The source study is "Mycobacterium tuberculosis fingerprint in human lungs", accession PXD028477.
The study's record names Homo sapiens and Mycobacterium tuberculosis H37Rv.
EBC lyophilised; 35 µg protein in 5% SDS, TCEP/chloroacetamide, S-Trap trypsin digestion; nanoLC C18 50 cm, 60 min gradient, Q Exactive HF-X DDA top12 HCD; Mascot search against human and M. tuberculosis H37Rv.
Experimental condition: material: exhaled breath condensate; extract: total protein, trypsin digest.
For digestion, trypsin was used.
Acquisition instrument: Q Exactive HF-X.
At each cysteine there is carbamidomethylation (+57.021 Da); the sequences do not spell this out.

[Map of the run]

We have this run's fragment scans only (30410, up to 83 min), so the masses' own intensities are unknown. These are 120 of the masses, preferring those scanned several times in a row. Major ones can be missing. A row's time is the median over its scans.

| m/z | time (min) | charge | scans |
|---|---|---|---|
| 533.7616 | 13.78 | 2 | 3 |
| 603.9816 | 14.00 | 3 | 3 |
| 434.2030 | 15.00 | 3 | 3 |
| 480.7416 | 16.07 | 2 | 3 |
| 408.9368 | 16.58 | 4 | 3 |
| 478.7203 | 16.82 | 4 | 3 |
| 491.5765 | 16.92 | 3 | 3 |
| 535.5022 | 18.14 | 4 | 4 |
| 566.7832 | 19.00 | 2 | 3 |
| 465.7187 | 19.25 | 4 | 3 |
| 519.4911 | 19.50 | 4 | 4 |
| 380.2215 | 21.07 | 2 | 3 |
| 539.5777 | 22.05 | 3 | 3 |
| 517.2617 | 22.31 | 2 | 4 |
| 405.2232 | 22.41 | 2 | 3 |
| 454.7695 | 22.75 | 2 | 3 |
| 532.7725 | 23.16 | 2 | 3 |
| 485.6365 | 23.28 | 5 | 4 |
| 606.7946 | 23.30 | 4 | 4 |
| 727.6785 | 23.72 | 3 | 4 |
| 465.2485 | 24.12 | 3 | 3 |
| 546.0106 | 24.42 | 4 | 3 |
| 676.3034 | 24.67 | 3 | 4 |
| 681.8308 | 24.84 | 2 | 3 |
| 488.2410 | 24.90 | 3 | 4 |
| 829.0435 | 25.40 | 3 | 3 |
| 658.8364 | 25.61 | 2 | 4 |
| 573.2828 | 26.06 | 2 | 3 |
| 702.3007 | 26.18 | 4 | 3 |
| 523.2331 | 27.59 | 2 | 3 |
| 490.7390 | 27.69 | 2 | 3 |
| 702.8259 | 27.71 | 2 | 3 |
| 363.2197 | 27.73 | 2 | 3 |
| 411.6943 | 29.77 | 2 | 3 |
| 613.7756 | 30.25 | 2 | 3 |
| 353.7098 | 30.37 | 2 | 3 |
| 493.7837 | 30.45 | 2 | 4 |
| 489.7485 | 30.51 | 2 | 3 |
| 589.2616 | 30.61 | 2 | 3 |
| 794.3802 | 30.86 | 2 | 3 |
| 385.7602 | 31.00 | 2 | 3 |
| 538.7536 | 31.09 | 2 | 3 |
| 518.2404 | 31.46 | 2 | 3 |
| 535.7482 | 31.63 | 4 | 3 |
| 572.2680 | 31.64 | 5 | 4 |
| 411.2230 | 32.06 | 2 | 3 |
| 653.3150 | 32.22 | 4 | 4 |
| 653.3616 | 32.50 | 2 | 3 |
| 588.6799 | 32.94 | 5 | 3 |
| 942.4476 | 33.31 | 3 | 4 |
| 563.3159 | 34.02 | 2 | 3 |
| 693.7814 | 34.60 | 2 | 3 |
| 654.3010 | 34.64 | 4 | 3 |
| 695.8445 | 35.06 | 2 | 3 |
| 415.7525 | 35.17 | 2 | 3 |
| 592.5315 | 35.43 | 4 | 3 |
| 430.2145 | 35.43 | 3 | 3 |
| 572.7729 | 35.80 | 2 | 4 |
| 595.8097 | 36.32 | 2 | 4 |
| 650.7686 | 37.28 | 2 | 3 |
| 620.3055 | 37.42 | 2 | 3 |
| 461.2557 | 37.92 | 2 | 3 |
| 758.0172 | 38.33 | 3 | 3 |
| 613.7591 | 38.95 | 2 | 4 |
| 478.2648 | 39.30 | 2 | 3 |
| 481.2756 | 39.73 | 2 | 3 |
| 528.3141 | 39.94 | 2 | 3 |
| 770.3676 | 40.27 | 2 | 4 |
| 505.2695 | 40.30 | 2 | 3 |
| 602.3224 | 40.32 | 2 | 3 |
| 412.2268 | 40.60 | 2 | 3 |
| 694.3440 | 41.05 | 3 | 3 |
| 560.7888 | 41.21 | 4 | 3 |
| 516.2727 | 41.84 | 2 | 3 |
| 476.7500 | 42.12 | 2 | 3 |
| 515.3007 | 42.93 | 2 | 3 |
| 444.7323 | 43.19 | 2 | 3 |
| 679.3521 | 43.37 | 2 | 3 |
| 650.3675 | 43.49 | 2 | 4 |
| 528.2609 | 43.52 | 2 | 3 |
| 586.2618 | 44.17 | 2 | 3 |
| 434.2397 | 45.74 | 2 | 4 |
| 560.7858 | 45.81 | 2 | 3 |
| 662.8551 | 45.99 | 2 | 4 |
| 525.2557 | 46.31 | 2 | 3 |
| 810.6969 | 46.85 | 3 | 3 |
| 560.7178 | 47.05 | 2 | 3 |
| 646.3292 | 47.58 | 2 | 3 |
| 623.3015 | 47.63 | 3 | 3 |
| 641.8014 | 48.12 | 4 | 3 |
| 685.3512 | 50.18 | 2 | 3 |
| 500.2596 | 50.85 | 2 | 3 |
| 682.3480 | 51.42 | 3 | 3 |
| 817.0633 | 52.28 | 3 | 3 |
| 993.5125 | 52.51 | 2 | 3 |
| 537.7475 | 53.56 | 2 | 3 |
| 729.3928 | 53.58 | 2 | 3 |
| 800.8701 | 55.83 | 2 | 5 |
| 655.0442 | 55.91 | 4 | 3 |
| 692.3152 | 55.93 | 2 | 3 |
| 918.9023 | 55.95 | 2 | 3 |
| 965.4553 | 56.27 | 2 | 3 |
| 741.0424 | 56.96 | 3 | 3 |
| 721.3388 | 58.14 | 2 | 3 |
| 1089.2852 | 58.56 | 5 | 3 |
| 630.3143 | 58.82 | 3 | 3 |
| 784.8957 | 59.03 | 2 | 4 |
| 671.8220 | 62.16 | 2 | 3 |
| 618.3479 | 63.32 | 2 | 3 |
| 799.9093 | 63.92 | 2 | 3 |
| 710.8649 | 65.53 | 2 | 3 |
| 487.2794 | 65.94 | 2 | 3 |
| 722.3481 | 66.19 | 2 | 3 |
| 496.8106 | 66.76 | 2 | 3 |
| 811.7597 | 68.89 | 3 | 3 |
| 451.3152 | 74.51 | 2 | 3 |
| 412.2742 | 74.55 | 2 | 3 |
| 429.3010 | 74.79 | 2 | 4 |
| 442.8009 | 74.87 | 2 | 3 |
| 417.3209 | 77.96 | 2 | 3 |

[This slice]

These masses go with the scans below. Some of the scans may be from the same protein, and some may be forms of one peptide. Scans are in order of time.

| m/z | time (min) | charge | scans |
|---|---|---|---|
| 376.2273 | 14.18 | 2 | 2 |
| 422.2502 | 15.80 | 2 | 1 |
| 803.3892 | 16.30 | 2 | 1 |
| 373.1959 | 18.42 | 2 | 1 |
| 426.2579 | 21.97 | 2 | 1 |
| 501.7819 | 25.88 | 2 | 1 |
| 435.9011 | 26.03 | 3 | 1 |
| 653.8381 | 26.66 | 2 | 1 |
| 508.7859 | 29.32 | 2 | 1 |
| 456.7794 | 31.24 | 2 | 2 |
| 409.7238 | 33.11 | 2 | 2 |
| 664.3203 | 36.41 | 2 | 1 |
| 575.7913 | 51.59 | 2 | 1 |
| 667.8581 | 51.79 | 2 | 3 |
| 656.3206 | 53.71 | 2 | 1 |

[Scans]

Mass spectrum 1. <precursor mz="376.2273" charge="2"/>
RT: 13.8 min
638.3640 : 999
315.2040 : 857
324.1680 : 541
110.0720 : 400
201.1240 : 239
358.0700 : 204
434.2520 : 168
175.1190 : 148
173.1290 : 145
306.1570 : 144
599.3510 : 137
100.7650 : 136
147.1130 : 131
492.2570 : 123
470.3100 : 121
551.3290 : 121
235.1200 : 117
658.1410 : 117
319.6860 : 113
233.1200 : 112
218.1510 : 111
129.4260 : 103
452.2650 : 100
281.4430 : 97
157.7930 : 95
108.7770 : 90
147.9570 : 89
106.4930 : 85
Interpretation: ISVHPAK
Est. probability: 99%
Lower-ranked matches: -
From: Conserved protein (Rv3438, I6X7B3)
What each peak is: 110.0720 [H immonium], 147.1130 [y1], 173.1290 [a2], 201.1240 [b2], 218.1510 [y2], 235.1200 [internal HP], 306.1570 [internal HPA], 315.2040 [y3], 319.6860 [y6++], 324.1680 [internal SVH], 434.2520 [y4-H2O], 452.2650 [y4], 551.3290 [y5], 638.3640 [y6]

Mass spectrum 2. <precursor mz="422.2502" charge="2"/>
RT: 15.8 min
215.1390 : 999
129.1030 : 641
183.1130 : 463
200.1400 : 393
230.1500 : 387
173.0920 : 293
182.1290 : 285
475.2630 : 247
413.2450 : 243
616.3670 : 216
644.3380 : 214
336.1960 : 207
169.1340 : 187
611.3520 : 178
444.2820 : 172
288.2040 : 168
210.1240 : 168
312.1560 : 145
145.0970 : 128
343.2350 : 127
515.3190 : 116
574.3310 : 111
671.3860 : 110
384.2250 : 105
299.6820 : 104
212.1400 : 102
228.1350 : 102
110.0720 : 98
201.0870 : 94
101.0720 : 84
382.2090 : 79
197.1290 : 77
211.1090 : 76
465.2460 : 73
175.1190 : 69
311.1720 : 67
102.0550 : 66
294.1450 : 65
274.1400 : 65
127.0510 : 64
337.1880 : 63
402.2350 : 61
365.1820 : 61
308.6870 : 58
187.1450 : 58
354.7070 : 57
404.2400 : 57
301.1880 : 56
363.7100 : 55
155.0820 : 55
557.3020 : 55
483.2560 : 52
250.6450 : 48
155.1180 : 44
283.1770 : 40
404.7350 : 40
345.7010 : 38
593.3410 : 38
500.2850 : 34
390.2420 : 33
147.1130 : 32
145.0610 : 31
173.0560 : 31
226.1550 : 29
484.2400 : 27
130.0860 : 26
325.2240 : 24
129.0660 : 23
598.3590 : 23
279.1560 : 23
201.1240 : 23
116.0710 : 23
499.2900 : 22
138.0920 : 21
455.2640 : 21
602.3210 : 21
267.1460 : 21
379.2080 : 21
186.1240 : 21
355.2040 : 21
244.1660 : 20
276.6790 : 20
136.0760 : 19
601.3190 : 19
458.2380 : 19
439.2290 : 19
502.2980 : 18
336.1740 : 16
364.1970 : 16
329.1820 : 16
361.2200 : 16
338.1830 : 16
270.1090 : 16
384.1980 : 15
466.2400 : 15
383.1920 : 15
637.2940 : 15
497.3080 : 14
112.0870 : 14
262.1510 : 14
Interpretation: QVTATKPV
Est. probability: 99%
Lower-ranked matches: -
From: Lipoprotein LprA (lprA, P9WK55)
What each peak is: 101.0720 [a1], 197.1290 [y2-H2O], 200.1400 [a2], 210.1240 [b2-H2O], 211.1090 [b2-NH3], 215.1390 [y2], 228.1350 [b2], 274.1400 [internal TAT], 299.6820 [y6-H2O++], 301.1880 [a3], 308.6870 [y6++], 311.1720 [b3-H2O], 312.1560 [b3-NH3], 325.2240 [y3-H2O], 329.1820 [b3], 343.2350 [y3], 354.7070 [b7-H2O++], 363.7100 [b7++], 382.2090 [b4-H2O], 383.1920 [b4-NH3], 402.2350 [internal TATK], 413.2450 [precursor-H2O++], 444.2820 [y4], 483.2560 [b5-H2O], 484.2400 [b5-NH3], 497.3080 [y5-H2O], 515.3190 [y5], 598.3590 [y6-H2O], 611.3520 [b6-H2O], 616.3670 [y6]
Likely interfering peptide: GDPVNVSR [z=2] - 173.0560 [b2], 175.1190 [y1], 262.1510 [y2], 270.1090 [b3], 361.2200 [y3], 475.2630 [y4], 574.3310 [y5], 671.3860 [y6]

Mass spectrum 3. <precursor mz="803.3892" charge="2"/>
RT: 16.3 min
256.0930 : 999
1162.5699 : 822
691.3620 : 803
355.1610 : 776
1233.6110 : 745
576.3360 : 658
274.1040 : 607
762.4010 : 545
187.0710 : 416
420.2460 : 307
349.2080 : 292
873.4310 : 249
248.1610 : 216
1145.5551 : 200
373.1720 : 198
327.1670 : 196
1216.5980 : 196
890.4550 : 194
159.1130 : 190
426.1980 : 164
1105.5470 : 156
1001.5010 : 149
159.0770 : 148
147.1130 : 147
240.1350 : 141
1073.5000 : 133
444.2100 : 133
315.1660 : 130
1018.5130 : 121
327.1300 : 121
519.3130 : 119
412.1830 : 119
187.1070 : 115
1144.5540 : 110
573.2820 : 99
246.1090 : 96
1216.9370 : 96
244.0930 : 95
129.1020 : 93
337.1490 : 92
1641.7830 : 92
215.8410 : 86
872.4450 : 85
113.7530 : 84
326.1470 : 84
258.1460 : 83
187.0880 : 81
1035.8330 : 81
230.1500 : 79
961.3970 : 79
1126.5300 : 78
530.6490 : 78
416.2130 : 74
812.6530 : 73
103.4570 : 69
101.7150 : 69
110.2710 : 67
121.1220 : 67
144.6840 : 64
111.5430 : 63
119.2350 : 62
Interpretation: DASVAGSQQADGVATTK
Est. probability: 99%
Lower-ranked matches: -
From: Lipoprotein LprA (lprA, P9WK55)
What each peak is: 129.1020 [y1-H2O], 147.1130 [y1], 159.0770 [a2], 159.1130 [internal SV-CO], 187.0710 [b2], 187.1070 [internal SV], 230.1500 [y2-H2O], 240.1350 [internal ASV-H2O], 244.0930 [internal ADG], 246.1090 [a3], 248.1610 [y2], 256.0930 [b3-H2O], 258.1460 [internal ASV], 274.1040 [b3], 315.1660 [internal SVAG], 349.2080 [y3], 355.1610 [b4-H2O], 373.1720 [b4], 416.2130 [a5], 420.2460 [y4], 426.1980 [b5-H2O], 444.2100 [b5], 519.3130 [y5], 573.2820 [y12-NH3++], 576.3360 [y6], 691.3620 [y7], 762.4010 [y8], 872.4450 [y9-H2O], 873.4310 [y9-NH3], 890.4550 [y9], 1001.5010 [y10-NH3], 1018.5130 [y10], 1105.5470 [y11], 1144.5540 [y12-H2O], 1145.5551 [y12-NH3], 1162.5699 [y12], 1233.6110 [y13]

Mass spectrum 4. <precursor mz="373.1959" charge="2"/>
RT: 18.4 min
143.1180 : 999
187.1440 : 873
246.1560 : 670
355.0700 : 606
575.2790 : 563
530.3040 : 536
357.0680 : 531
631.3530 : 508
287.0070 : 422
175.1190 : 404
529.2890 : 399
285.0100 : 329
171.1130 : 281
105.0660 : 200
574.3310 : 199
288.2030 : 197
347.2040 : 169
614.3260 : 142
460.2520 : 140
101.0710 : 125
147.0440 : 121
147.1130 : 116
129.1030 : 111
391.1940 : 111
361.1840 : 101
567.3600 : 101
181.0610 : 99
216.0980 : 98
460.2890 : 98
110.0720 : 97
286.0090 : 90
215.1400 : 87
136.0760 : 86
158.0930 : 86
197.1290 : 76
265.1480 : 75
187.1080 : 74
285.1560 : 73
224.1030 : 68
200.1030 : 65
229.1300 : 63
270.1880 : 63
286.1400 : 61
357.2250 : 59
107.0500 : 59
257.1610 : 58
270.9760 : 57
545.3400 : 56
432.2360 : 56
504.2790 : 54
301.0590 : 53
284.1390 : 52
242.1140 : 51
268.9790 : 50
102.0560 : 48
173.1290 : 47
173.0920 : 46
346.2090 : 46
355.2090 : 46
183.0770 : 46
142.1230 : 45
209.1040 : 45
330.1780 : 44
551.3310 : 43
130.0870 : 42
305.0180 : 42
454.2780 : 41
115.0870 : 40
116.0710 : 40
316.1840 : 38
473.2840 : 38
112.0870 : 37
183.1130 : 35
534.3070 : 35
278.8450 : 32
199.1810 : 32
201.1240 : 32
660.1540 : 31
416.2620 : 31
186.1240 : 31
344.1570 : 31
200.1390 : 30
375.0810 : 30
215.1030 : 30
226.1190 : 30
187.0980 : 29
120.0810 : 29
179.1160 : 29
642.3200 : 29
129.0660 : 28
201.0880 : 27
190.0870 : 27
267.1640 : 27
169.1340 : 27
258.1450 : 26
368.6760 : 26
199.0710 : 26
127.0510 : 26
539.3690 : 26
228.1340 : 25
Interpretation: GLDVDAR
Est. probability: 65%
Lower-ranked matches: -
From: Imidazole glycerol phosphate synthase subunit HisH (hisH, P9WMM1), if the peptide is right
What each peak is: 112.0870 [R-NH3 immonium], 143.1180 [a2], 158.0930 [y1-NH3], 171.1130 [b2], 175.1190 [y1], 229.1300 [y2-NH3], 246.1560 [y2], 258.1450 [a3], 286.1400 [b3], 344.1570 [y3-NH3], 361.1840 [y3], 460.2520 [y4], 575.2790 [y5]

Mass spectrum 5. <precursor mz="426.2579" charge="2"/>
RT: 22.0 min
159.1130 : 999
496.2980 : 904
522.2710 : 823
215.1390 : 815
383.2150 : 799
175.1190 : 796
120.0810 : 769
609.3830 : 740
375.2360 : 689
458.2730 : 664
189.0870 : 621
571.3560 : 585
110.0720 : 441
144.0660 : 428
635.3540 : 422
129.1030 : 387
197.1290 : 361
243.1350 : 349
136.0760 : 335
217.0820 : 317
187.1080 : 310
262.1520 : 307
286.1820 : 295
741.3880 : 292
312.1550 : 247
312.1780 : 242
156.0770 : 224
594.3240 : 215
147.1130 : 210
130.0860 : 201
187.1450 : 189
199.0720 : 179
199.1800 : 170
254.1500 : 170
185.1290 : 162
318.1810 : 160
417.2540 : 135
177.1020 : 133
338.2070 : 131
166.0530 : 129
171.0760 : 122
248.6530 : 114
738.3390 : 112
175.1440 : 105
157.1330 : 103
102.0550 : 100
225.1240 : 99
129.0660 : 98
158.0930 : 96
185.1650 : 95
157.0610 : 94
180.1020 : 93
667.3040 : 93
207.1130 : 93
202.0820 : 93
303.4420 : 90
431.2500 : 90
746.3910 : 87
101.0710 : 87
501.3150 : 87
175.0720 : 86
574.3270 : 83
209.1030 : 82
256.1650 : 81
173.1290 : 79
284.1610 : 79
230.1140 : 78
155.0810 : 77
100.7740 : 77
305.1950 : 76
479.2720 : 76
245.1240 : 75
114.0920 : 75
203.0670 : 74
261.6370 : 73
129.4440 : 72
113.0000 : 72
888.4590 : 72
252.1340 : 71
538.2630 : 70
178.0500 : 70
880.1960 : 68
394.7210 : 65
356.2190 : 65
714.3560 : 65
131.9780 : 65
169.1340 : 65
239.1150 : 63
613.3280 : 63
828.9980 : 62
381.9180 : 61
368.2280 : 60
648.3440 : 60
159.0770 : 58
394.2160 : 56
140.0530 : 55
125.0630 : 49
Interpretation: ELLLAHR
Est. probability: 50%
Lower-ranked matches: EILLAHR [50%]
These differ only by I and L, which have the same mass.
From: Cobalamin biosynthesis protein CobIJ (cobIJ, P9WGB3) (or a close relative)
What each peak is (best match): 102.0550 [a1], 110.0720 [H immonium], 158.0930 [y1-NH3], 175.1190 [y1], 215.1390 [a2], 225.1240 [b2-H2O], 243.1350 [b2], 248.6530 [y4++], 305.1950 [y5++], 312.1780 [y2], 338.2070 [b3-H2O], 356.2190 [b3], 383.2150 [y3], 417.2540 [precursor-H2O++], 479.2720 [y4-NH3], 496.2980 [y4], 609.3830 [y5]

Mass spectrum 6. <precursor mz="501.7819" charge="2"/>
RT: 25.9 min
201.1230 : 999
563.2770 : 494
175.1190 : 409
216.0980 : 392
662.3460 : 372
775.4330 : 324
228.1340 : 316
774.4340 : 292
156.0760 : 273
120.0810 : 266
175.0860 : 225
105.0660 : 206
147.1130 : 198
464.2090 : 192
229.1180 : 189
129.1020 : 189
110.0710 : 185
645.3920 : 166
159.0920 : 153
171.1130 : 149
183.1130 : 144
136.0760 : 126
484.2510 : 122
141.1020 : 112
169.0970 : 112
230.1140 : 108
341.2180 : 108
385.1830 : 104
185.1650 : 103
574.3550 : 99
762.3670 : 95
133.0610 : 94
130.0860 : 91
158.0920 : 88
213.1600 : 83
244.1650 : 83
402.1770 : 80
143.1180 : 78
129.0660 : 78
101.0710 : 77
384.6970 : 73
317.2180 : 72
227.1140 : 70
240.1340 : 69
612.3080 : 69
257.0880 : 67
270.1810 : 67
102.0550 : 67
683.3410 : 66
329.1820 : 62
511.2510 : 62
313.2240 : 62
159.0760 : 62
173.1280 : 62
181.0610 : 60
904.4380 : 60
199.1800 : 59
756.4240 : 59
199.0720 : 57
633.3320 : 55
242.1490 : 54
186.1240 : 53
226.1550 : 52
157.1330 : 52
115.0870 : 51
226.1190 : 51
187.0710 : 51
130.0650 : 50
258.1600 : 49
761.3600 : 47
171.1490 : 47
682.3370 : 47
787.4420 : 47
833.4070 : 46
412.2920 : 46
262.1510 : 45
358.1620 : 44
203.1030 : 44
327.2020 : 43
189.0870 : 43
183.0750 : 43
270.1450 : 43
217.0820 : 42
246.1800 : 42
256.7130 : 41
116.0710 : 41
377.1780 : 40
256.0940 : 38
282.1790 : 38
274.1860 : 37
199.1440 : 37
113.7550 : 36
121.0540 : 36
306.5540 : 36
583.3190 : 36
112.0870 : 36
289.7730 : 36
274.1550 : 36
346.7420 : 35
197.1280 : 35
Interpretation: AGVLVVSSDR
Est. probability: 95%
Lower-ranked matches: -
From: ATP synthase gamma chain (atpG, P9WPU9)
What each peak is: 101.0710 [a2], 112.0870 [R-NH3 immonium], 129.0660 [b2], 158.0920 [y1-NH3], 175.1190 [y1], 228.1340 [b3], 270.1810 [internal GVL], 313.2240 [a4], 341.2180 [b4], 377.1780 [y3], 464.2090 [y4], 563.2770 [y5], 662.3460 [y6], 775.4330 [y7]

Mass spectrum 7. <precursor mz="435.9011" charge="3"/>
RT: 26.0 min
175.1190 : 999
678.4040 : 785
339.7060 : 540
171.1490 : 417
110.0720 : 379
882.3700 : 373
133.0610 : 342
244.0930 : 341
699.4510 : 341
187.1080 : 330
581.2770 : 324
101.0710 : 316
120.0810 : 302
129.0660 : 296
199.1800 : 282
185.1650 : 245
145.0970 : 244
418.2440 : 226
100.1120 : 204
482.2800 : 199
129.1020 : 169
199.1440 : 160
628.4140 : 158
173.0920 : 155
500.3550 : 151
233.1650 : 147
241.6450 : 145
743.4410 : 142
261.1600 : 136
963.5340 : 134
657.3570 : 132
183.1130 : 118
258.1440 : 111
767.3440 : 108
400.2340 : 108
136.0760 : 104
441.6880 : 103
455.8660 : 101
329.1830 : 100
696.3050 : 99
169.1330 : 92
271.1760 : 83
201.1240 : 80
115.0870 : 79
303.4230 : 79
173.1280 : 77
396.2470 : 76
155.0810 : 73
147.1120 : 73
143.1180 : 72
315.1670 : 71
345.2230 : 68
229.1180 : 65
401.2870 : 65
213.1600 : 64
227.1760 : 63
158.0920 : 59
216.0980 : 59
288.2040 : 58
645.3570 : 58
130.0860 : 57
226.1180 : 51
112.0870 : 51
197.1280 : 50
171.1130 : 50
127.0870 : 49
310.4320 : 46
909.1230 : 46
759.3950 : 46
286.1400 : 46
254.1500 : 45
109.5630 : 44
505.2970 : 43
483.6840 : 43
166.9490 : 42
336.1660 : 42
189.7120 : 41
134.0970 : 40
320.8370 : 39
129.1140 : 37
Interpretation: GADVDGIPVHAVR
Est. probability: 99%
Lower-ranked matches: -
From: 4-hydroxy-tetrahydrodipicolinate reductase (dapB, P9WP23)
What each peak is: 101.0710 [a2], 110.0720 [H immonium], 112.0870 [R-NH3 immonium], 129.0660 [b2], 129.1140 [R immonium], 158.0920 [y1-NH3], 175.1190 [y1], 216.0980 [a3], 241.6450 [y4++], 244.0930 [b3], 286.1400 [internal ADV], 339.7060 [y6++], 345.2230 [y3], 396.2470 [y7++], 482.2800 [y4], 678.4040 [y6], 963.5340 [y9]

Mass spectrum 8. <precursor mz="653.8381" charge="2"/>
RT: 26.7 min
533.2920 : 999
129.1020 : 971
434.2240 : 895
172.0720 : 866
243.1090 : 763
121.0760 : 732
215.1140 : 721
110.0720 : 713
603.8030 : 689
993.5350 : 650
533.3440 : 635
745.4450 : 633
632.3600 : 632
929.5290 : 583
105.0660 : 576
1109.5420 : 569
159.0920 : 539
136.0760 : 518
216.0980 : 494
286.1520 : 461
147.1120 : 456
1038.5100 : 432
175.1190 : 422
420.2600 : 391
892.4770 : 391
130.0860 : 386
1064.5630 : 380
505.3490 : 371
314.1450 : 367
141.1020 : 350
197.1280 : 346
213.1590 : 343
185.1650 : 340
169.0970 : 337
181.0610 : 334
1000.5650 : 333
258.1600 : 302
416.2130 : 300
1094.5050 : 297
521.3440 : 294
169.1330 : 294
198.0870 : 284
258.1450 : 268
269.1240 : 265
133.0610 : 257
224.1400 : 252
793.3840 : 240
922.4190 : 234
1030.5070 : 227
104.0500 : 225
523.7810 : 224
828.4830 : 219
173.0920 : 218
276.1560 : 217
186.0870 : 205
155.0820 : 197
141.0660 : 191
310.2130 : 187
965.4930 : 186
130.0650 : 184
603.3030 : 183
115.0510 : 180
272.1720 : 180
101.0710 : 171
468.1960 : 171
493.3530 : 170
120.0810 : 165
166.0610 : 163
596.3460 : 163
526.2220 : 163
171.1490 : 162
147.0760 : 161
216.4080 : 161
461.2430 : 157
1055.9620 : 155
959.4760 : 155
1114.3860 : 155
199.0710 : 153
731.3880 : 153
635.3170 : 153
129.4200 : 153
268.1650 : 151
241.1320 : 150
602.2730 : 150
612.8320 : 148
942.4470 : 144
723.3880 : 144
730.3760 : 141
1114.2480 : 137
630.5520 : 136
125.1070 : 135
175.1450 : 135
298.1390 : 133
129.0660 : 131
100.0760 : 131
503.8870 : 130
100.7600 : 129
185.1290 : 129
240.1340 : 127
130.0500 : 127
Interpretation: GGGAATM[Oxidation]LVVGTEK
Est. probability: 99%
Lower-ranked matches: -
From: Mycobacterial beta-ketoacyl-[acyl-carrier-protein] synthase III (fabH, P9WNG3)
What each peak is: 104.0500 [M immonium], 115.0510 [b2], 129.1020 [y1-H2O], 130.0860 [y1-NH3], 147.1120 [y1], 172.0720 [b3], 186.0870 [internal GGA], 215.1140 [a4], 243.1090 [b4], 258.1450 [y2-H2O], 276.1560 [y2], 286.1520 [a5], 314.1450 [b5], 416.2130 [y4-H2O], 434.2240 [y4], 461.2430 [internal TM[Oxidation]LV], 523.7810 [y10-H2O++], 533.2920 [y5], 632.3600 [y6], 745.4450 [y7], 828.4830 [y8-CH4SO], 892.4770 [y8], 929.5290 [y9-CH4SO], 993.5350 [y9], 1000.5650 [y10-CH4SO], 1064.5630 [y10]

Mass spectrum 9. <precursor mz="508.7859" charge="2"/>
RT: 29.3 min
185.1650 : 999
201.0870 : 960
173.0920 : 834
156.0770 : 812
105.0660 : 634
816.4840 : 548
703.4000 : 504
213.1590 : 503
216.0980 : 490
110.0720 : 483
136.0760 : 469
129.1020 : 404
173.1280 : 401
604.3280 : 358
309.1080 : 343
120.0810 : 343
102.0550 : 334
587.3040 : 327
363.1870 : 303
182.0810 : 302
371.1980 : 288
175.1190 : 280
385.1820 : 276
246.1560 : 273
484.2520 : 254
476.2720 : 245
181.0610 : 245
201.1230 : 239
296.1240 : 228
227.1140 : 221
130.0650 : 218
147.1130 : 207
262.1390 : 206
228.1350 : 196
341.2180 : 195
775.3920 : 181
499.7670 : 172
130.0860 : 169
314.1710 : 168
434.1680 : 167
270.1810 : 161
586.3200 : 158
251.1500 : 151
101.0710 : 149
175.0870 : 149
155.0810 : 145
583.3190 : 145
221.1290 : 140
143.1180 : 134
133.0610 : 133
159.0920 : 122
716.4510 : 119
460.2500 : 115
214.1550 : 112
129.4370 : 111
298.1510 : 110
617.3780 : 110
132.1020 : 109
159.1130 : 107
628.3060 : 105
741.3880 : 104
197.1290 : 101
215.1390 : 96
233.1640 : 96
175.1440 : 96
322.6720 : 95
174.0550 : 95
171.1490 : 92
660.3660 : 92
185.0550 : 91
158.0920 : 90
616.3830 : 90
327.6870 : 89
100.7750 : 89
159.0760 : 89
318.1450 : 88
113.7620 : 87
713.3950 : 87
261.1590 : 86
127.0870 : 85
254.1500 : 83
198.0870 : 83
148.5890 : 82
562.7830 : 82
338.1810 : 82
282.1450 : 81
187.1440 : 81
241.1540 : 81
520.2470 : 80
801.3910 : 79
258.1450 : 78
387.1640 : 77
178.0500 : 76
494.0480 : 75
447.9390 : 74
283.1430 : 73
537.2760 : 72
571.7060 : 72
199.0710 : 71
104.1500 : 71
Interpretation: AELVQITDK
Est. probability: 99%
Lower-ranked matches: -
From: Beta lactamase like protein (Rv0406c, O86336)
What each peak is: 101.0710 [Q immonium], 102.0550 [E immonium], 129.1020 [y1-H2O], 130.0860 [y1-NH3], 147.1130 [y1], 173.0920 [a2], 201.0870 [b2], 262.1390 [y2], 314.1710 [b3], 341.2180 [internal LVQ], 363.1870 [y3], 476.2720 [y4], 586.3200 [y5-H2O], 587.3040 [y5-NH3], 604.3280 [y5], 703.4000 [y6], 816.4840 [y7]

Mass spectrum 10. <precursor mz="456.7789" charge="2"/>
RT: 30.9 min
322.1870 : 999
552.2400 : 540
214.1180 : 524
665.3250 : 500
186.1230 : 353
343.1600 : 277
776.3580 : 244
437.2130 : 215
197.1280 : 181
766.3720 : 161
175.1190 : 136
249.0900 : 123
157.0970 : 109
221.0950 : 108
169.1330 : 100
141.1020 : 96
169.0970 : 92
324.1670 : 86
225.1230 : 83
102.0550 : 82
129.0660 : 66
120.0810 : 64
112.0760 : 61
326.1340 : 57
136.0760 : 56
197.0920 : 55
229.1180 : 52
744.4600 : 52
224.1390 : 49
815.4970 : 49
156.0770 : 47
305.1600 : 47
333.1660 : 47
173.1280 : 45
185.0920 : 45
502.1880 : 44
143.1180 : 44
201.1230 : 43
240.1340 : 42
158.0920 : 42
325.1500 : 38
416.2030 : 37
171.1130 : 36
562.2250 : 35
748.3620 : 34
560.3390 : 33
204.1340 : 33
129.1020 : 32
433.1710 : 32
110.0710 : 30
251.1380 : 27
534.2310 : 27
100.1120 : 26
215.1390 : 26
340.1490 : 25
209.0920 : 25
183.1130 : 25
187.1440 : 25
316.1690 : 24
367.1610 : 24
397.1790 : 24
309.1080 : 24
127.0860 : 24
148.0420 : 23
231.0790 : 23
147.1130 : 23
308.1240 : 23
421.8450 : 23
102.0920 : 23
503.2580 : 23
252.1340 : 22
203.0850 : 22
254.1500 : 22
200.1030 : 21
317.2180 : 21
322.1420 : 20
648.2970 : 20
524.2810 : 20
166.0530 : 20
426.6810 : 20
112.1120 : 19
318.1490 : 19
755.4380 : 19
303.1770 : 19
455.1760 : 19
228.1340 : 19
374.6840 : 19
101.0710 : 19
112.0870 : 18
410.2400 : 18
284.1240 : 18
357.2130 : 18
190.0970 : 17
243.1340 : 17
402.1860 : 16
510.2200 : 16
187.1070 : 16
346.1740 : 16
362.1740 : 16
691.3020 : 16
Interpretation: PAALTAALGK
Est. probability: 75%
Lower-ranked matches: -
From: Uncharacterized protein Rv1836c (Rv1836c, P9WLQ9), if the peptide is right
What each peak is: 129.1020 [y1-H2O], 141.1020 [a2], 147.1130 [y1], 169.0970 [b2], 186.1230 [y2-H2O], 187.1070 [y2-NH3], 204.1340 [y2], 240.1340 [b3], 317.2180 [y3], 560.3390 [y6], 744.4600 [y8], 815.4970 [y9]

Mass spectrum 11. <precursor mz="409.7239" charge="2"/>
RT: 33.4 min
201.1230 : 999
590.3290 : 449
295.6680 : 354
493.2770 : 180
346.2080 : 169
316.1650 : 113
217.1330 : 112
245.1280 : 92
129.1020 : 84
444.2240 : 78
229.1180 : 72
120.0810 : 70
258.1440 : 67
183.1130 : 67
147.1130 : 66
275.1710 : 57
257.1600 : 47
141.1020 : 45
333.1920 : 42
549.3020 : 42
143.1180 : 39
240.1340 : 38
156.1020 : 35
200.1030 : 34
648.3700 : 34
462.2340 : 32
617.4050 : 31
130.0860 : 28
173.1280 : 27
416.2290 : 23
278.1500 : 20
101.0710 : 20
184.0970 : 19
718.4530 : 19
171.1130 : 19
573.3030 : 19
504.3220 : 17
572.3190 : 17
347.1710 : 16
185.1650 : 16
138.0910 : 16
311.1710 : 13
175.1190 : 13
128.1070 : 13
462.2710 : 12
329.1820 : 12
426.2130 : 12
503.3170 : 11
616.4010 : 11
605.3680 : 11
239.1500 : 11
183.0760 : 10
Interpretation: DLPFAQK
Est. probability: 90%
Lower-ranked matches: -
From: Thiol peroxidase (tpx, P9WG35)
What each peak is: 101.0710 [Q immonium], 120.0810 [F immonium], 129.1020 [y1-H2O], 130.0860 [y1-NH3], 147.1130 [y1], 200.1030 [internal AQ], 201.1230 [a2], 217.1330 [internal PF-CO], 229.1180 [b2], 245.1280 [internal PF], 257.1600 [y2-H2O], 258.1440 [y2-NH3], 275.1710 [y2], 295.6680 [y5++], 316.1650 [internal PFA], 329.1820 [y3-NH3], 346.2080 [y3], 347.1710 [internal FAQ], 444.2240 [internal PFAQ], 493.2770 [y4], 573.3030 [y5-NH3], 590.3290 [y5]

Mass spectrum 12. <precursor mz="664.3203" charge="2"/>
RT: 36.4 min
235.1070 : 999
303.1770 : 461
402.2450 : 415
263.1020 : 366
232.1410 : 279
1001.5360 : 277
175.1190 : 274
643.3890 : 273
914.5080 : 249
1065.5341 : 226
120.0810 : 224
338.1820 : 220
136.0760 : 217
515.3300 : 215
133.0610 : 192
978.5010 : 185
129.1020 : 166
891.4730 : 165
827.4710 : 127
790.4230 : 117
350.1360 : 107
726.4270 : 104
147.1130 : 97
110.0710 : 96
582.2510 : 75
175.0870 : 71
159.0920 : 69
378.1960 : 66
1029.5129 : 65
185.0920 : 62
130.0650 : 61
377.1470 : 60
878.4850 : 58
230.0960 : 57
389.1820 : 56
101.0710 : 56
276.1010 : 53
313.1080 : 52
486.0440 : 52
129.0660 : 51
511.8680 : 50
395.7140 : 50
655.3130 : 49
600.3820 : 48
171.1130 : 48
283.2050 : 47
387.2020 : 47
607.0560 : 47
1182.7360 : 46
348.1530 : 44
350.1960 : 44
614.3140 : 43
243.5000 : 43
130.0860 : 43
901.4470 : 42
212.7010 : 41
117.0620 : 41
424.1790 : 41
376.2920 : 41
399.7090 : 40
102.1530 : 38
Interpretation: DFSSTM[Oxidation]QLVAGR
Est. probability: 99%
Lower-ranked matches: -
From: Probable transmembrane protein (Rv1234, O50451)
What each peak is: 101.0710 [Q immonium], 120.0810 [F immonium], 129.0660 [internal AG], 171.1130 [internal VA], 175.1190 [y1], 232.1410 [y2], 235.1070 [a2], 263.1020 [b2], 276.1010 [internal M[Oxidation]Q], 303.1770 [y3], 350.1360 [b3], 377.1470 [internal TM[Oxidation]Q], 387.2020 [y7-NH3++], 389.1820 [internal M[Oxidation]QL], 395.7140 [y7++], 402.2450 [y4], 515.3300 [y5], 643.3890 [y6], 655.3130 [precursor-H2O++], 726.4270 [y7-CH4SO], 790.4230 [y7], 827.4710 [y8-CH4SO], 891.4730 [y8], 914.5080 [y9-CH4SO], 978.5010 [y9], 1001.5360 [y10-CH4SO], 1065.5341 [y10]

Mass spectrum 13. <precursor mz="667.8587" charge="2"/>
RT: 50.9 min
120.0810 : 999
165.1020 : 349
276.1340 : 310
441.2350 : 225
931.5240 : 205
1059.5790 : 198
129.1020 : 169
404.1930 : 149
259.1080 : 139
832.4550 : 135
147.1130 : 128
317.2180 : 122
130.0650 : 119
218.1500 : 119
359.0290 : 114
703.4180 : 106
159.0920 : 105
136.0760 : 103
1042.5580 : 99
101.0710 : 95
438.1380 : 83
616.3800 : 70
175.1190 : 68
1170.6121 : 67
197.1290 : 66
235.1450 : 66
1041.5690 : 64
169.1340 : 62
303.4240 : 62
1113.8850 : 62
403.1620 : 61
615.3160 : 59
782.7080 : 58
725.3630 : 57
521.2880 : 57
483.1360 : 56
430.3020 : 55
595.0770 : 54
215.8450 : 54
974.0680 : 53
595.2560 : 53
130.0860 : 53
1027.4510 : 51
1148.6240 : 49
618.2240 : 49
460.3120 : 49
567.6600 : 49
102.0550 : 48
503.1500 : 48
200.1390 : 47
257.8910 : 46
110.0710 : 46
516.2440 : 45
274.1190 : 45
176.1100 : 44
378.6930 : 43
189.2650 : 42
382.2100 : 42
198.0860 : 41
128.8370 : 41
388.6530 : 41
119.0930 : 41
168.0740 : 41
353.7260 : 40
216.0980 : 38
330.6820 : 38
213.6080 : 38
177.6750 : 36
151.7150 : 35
Interpretation: FQQVESWLVAK
Est. probability: 99%
Lower-ranked matches: -
From: 4-hydroxy-tetrahydrodipicolinate reductase (dapB, P9WP23)
What each peak is: 101.0710 [Q immonium], 102.0550 [E immonium], 120.0810 [F immonium], 129.1020 [y1-H2O], 130.0860 [y1-NH3], 147.1130 [y1], 159.0920 [W immonium], 200.1390 [y2-H2O], 218.1500 [y2], 259.1080 [b2-NH3], 274.1190 [internal SW], 276.1340 [b2], 317.2180 [y3], 403.1620 [internal ESW], 404.1930 [b3], 430.3020 [y4], 516.2440 [internal ESWL], 521.2880 [y9-H2O++], 616.3800 [y5], 703.4180 [y6], 832.4550 [y7], 931.5240 [y8], 1041.5690 [y9-H2O], 1042.5580 [y9-NH3], 1059.5790 [y9]

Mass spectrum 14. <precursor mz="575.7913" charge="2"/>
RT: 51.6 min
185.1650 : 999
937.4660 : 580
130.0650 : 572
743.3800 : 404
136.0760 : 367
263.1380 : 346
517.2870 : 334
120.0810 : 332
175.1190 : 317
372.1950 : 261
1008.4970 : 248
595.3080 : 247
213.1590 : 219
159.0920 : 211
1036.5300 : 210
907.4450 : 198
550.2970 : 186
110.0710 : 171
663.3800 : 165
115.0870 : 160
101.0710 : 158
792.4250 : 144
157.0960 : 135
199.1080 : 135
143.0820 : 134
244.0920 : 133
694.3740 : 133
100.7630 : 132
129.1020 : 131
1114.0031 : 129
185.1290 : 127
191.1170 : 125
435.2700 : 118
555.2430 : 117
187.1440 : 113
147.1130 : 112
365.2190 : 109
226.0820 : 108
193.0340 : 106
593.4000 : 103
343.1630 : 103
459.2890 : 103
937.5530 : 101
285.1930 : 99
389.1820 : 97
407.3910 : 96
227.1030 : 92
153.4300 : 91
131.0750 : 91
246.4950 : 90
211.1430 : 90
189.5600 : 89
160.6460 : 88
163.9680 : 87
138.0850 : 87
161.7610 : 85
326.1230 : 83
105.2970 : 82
Interpretation: AATDELDFLR
Est. probability: 99%
Lower-ranked matches: -
From: Conserved protein (Rv0862c, O53874)
What each peak is: 115.0870 [a2], 120.0810 [F immonium], 143.0820 [b2], 175.1190 [y1], 435.2700 [y3], 550.2970 [y4], 663.3800 [y5], 792.4250 [y6], 907.4450 [y7], 1008.4970 [y8]

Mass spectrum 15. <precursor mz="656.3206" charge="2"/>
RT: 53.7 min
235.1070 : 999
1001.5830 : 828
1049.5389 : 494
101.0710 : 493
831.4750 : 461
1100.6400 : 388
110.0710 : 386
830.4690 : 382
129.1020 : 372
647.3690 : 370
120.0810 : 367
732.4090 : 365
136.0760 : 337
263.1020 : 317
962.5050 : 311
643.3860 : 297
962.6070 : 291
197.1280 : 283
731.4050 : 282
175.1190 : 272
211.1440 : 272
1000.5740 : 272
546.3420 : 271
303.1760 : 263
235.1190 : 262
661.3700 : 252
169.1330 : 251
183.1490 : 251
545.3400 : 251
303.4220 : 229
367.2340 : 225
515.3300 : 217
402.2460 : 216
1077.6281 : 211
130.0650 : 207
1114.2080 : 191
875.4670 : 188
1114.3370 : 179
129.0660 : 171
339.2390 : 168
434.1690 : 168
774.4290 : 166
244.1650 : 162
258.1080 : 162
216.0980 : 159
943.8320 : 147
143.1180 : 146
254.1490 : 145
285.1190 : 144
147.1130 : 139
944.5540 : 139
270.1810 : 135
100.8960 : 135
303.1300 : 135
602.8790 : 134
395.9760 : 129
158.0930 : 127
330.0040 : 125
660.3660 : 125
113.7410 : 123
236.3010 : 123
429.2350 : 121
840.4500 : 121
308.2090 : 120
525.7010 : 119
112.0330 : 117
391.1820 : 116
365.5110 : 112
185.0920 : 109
Relative to scan 12, the neutral mass is about 16.00 Da lighter. Shared peaks include that scan's b2, y1, y3, y4, y5 and y6. Shifted by that mass: that scan's y7 to 774.4290, y8 to 875.4670, y9 to 962.5050, y10 to 1049.5389.
Interpretation: DFSSTMQLVAGR
Est. probability: 99%
Lower-ranked matches: -
From: Probable transmembrane protein (Rv1234, O50451)
What each peak is: 101.0710 [Q immonium], 120.0810 [F immonium], 158.0930 [y1-NH3], 175.1190 [y1], 235.1070 [a2], 263.1020 [b2], 303.1760 [y3], 402.2460 [y4], 429.2350 [y8-H2O++], 515.3300 [y5], 643.3860 [y6], 774.4290 [y7], 875.4670 [y8], 962.5050 [y9], 1049.5389 [y10]

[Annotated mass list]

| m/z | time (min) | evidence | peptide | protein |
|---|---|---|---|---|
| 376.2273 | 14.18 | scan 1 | ISVHPAK | Conserved protein (I6X7B3) |
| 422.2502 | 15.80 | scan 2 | QVTATKPV | lprA |
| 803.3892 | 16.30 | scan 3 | DASVAGSQQADGVATTK | lprA |
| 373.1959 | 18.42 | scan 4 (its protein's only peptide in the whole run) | GLDVDAR (uncertain) | hisH, if the peptide is right (rests on one peptide) |
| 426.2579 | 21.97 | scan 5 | ELLLAHR (I or L uncertain) | cobIJ (or a close relative) |
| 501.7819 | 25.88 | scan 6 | AGVLVVSSDR | atpG |
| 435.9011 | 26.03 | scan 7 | GADVDGIPVHAVR | dapB |
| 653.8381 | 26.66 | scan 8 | GGGAATM[Oxidation]LVVGTEK | fabH |
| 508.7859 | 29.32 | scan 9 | AELVQITDK | Beta lactamase like protein (O86336) |
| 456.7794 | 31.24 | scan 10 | PAALTAALGK (uncertain) | Rv1836c, if the peptide is right |
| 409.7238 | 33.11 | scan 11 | DLPFAQK | tpx |
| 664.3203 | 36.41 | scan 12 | DFSSTM[Oxidation]QLVAGR | Probable transmembrane protein (O50451) |
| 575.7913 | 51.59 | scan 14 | AATDELDFLR | Conserved protein (O53874) |
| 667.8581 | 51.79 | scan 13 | FQQVESWLVAK | dapB |
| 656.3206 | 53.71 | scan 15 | DFSSTMQLVAGR | Probable transmembrane protein (O50451) |

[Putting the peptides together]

- Scans 2 and 3: 2 peptides of Lipoprotein LprA (lprA, P9WK55). These scans cover residues 158-174 and 237-244 of its 244 residues.
- Scans 7 and 13: 2 peptides of 4-hydroxy-tetrahydrodipicolinate reductase (dapB, P9WP23). These scans cover residues 84-94 and 174-186 of its 245 residues.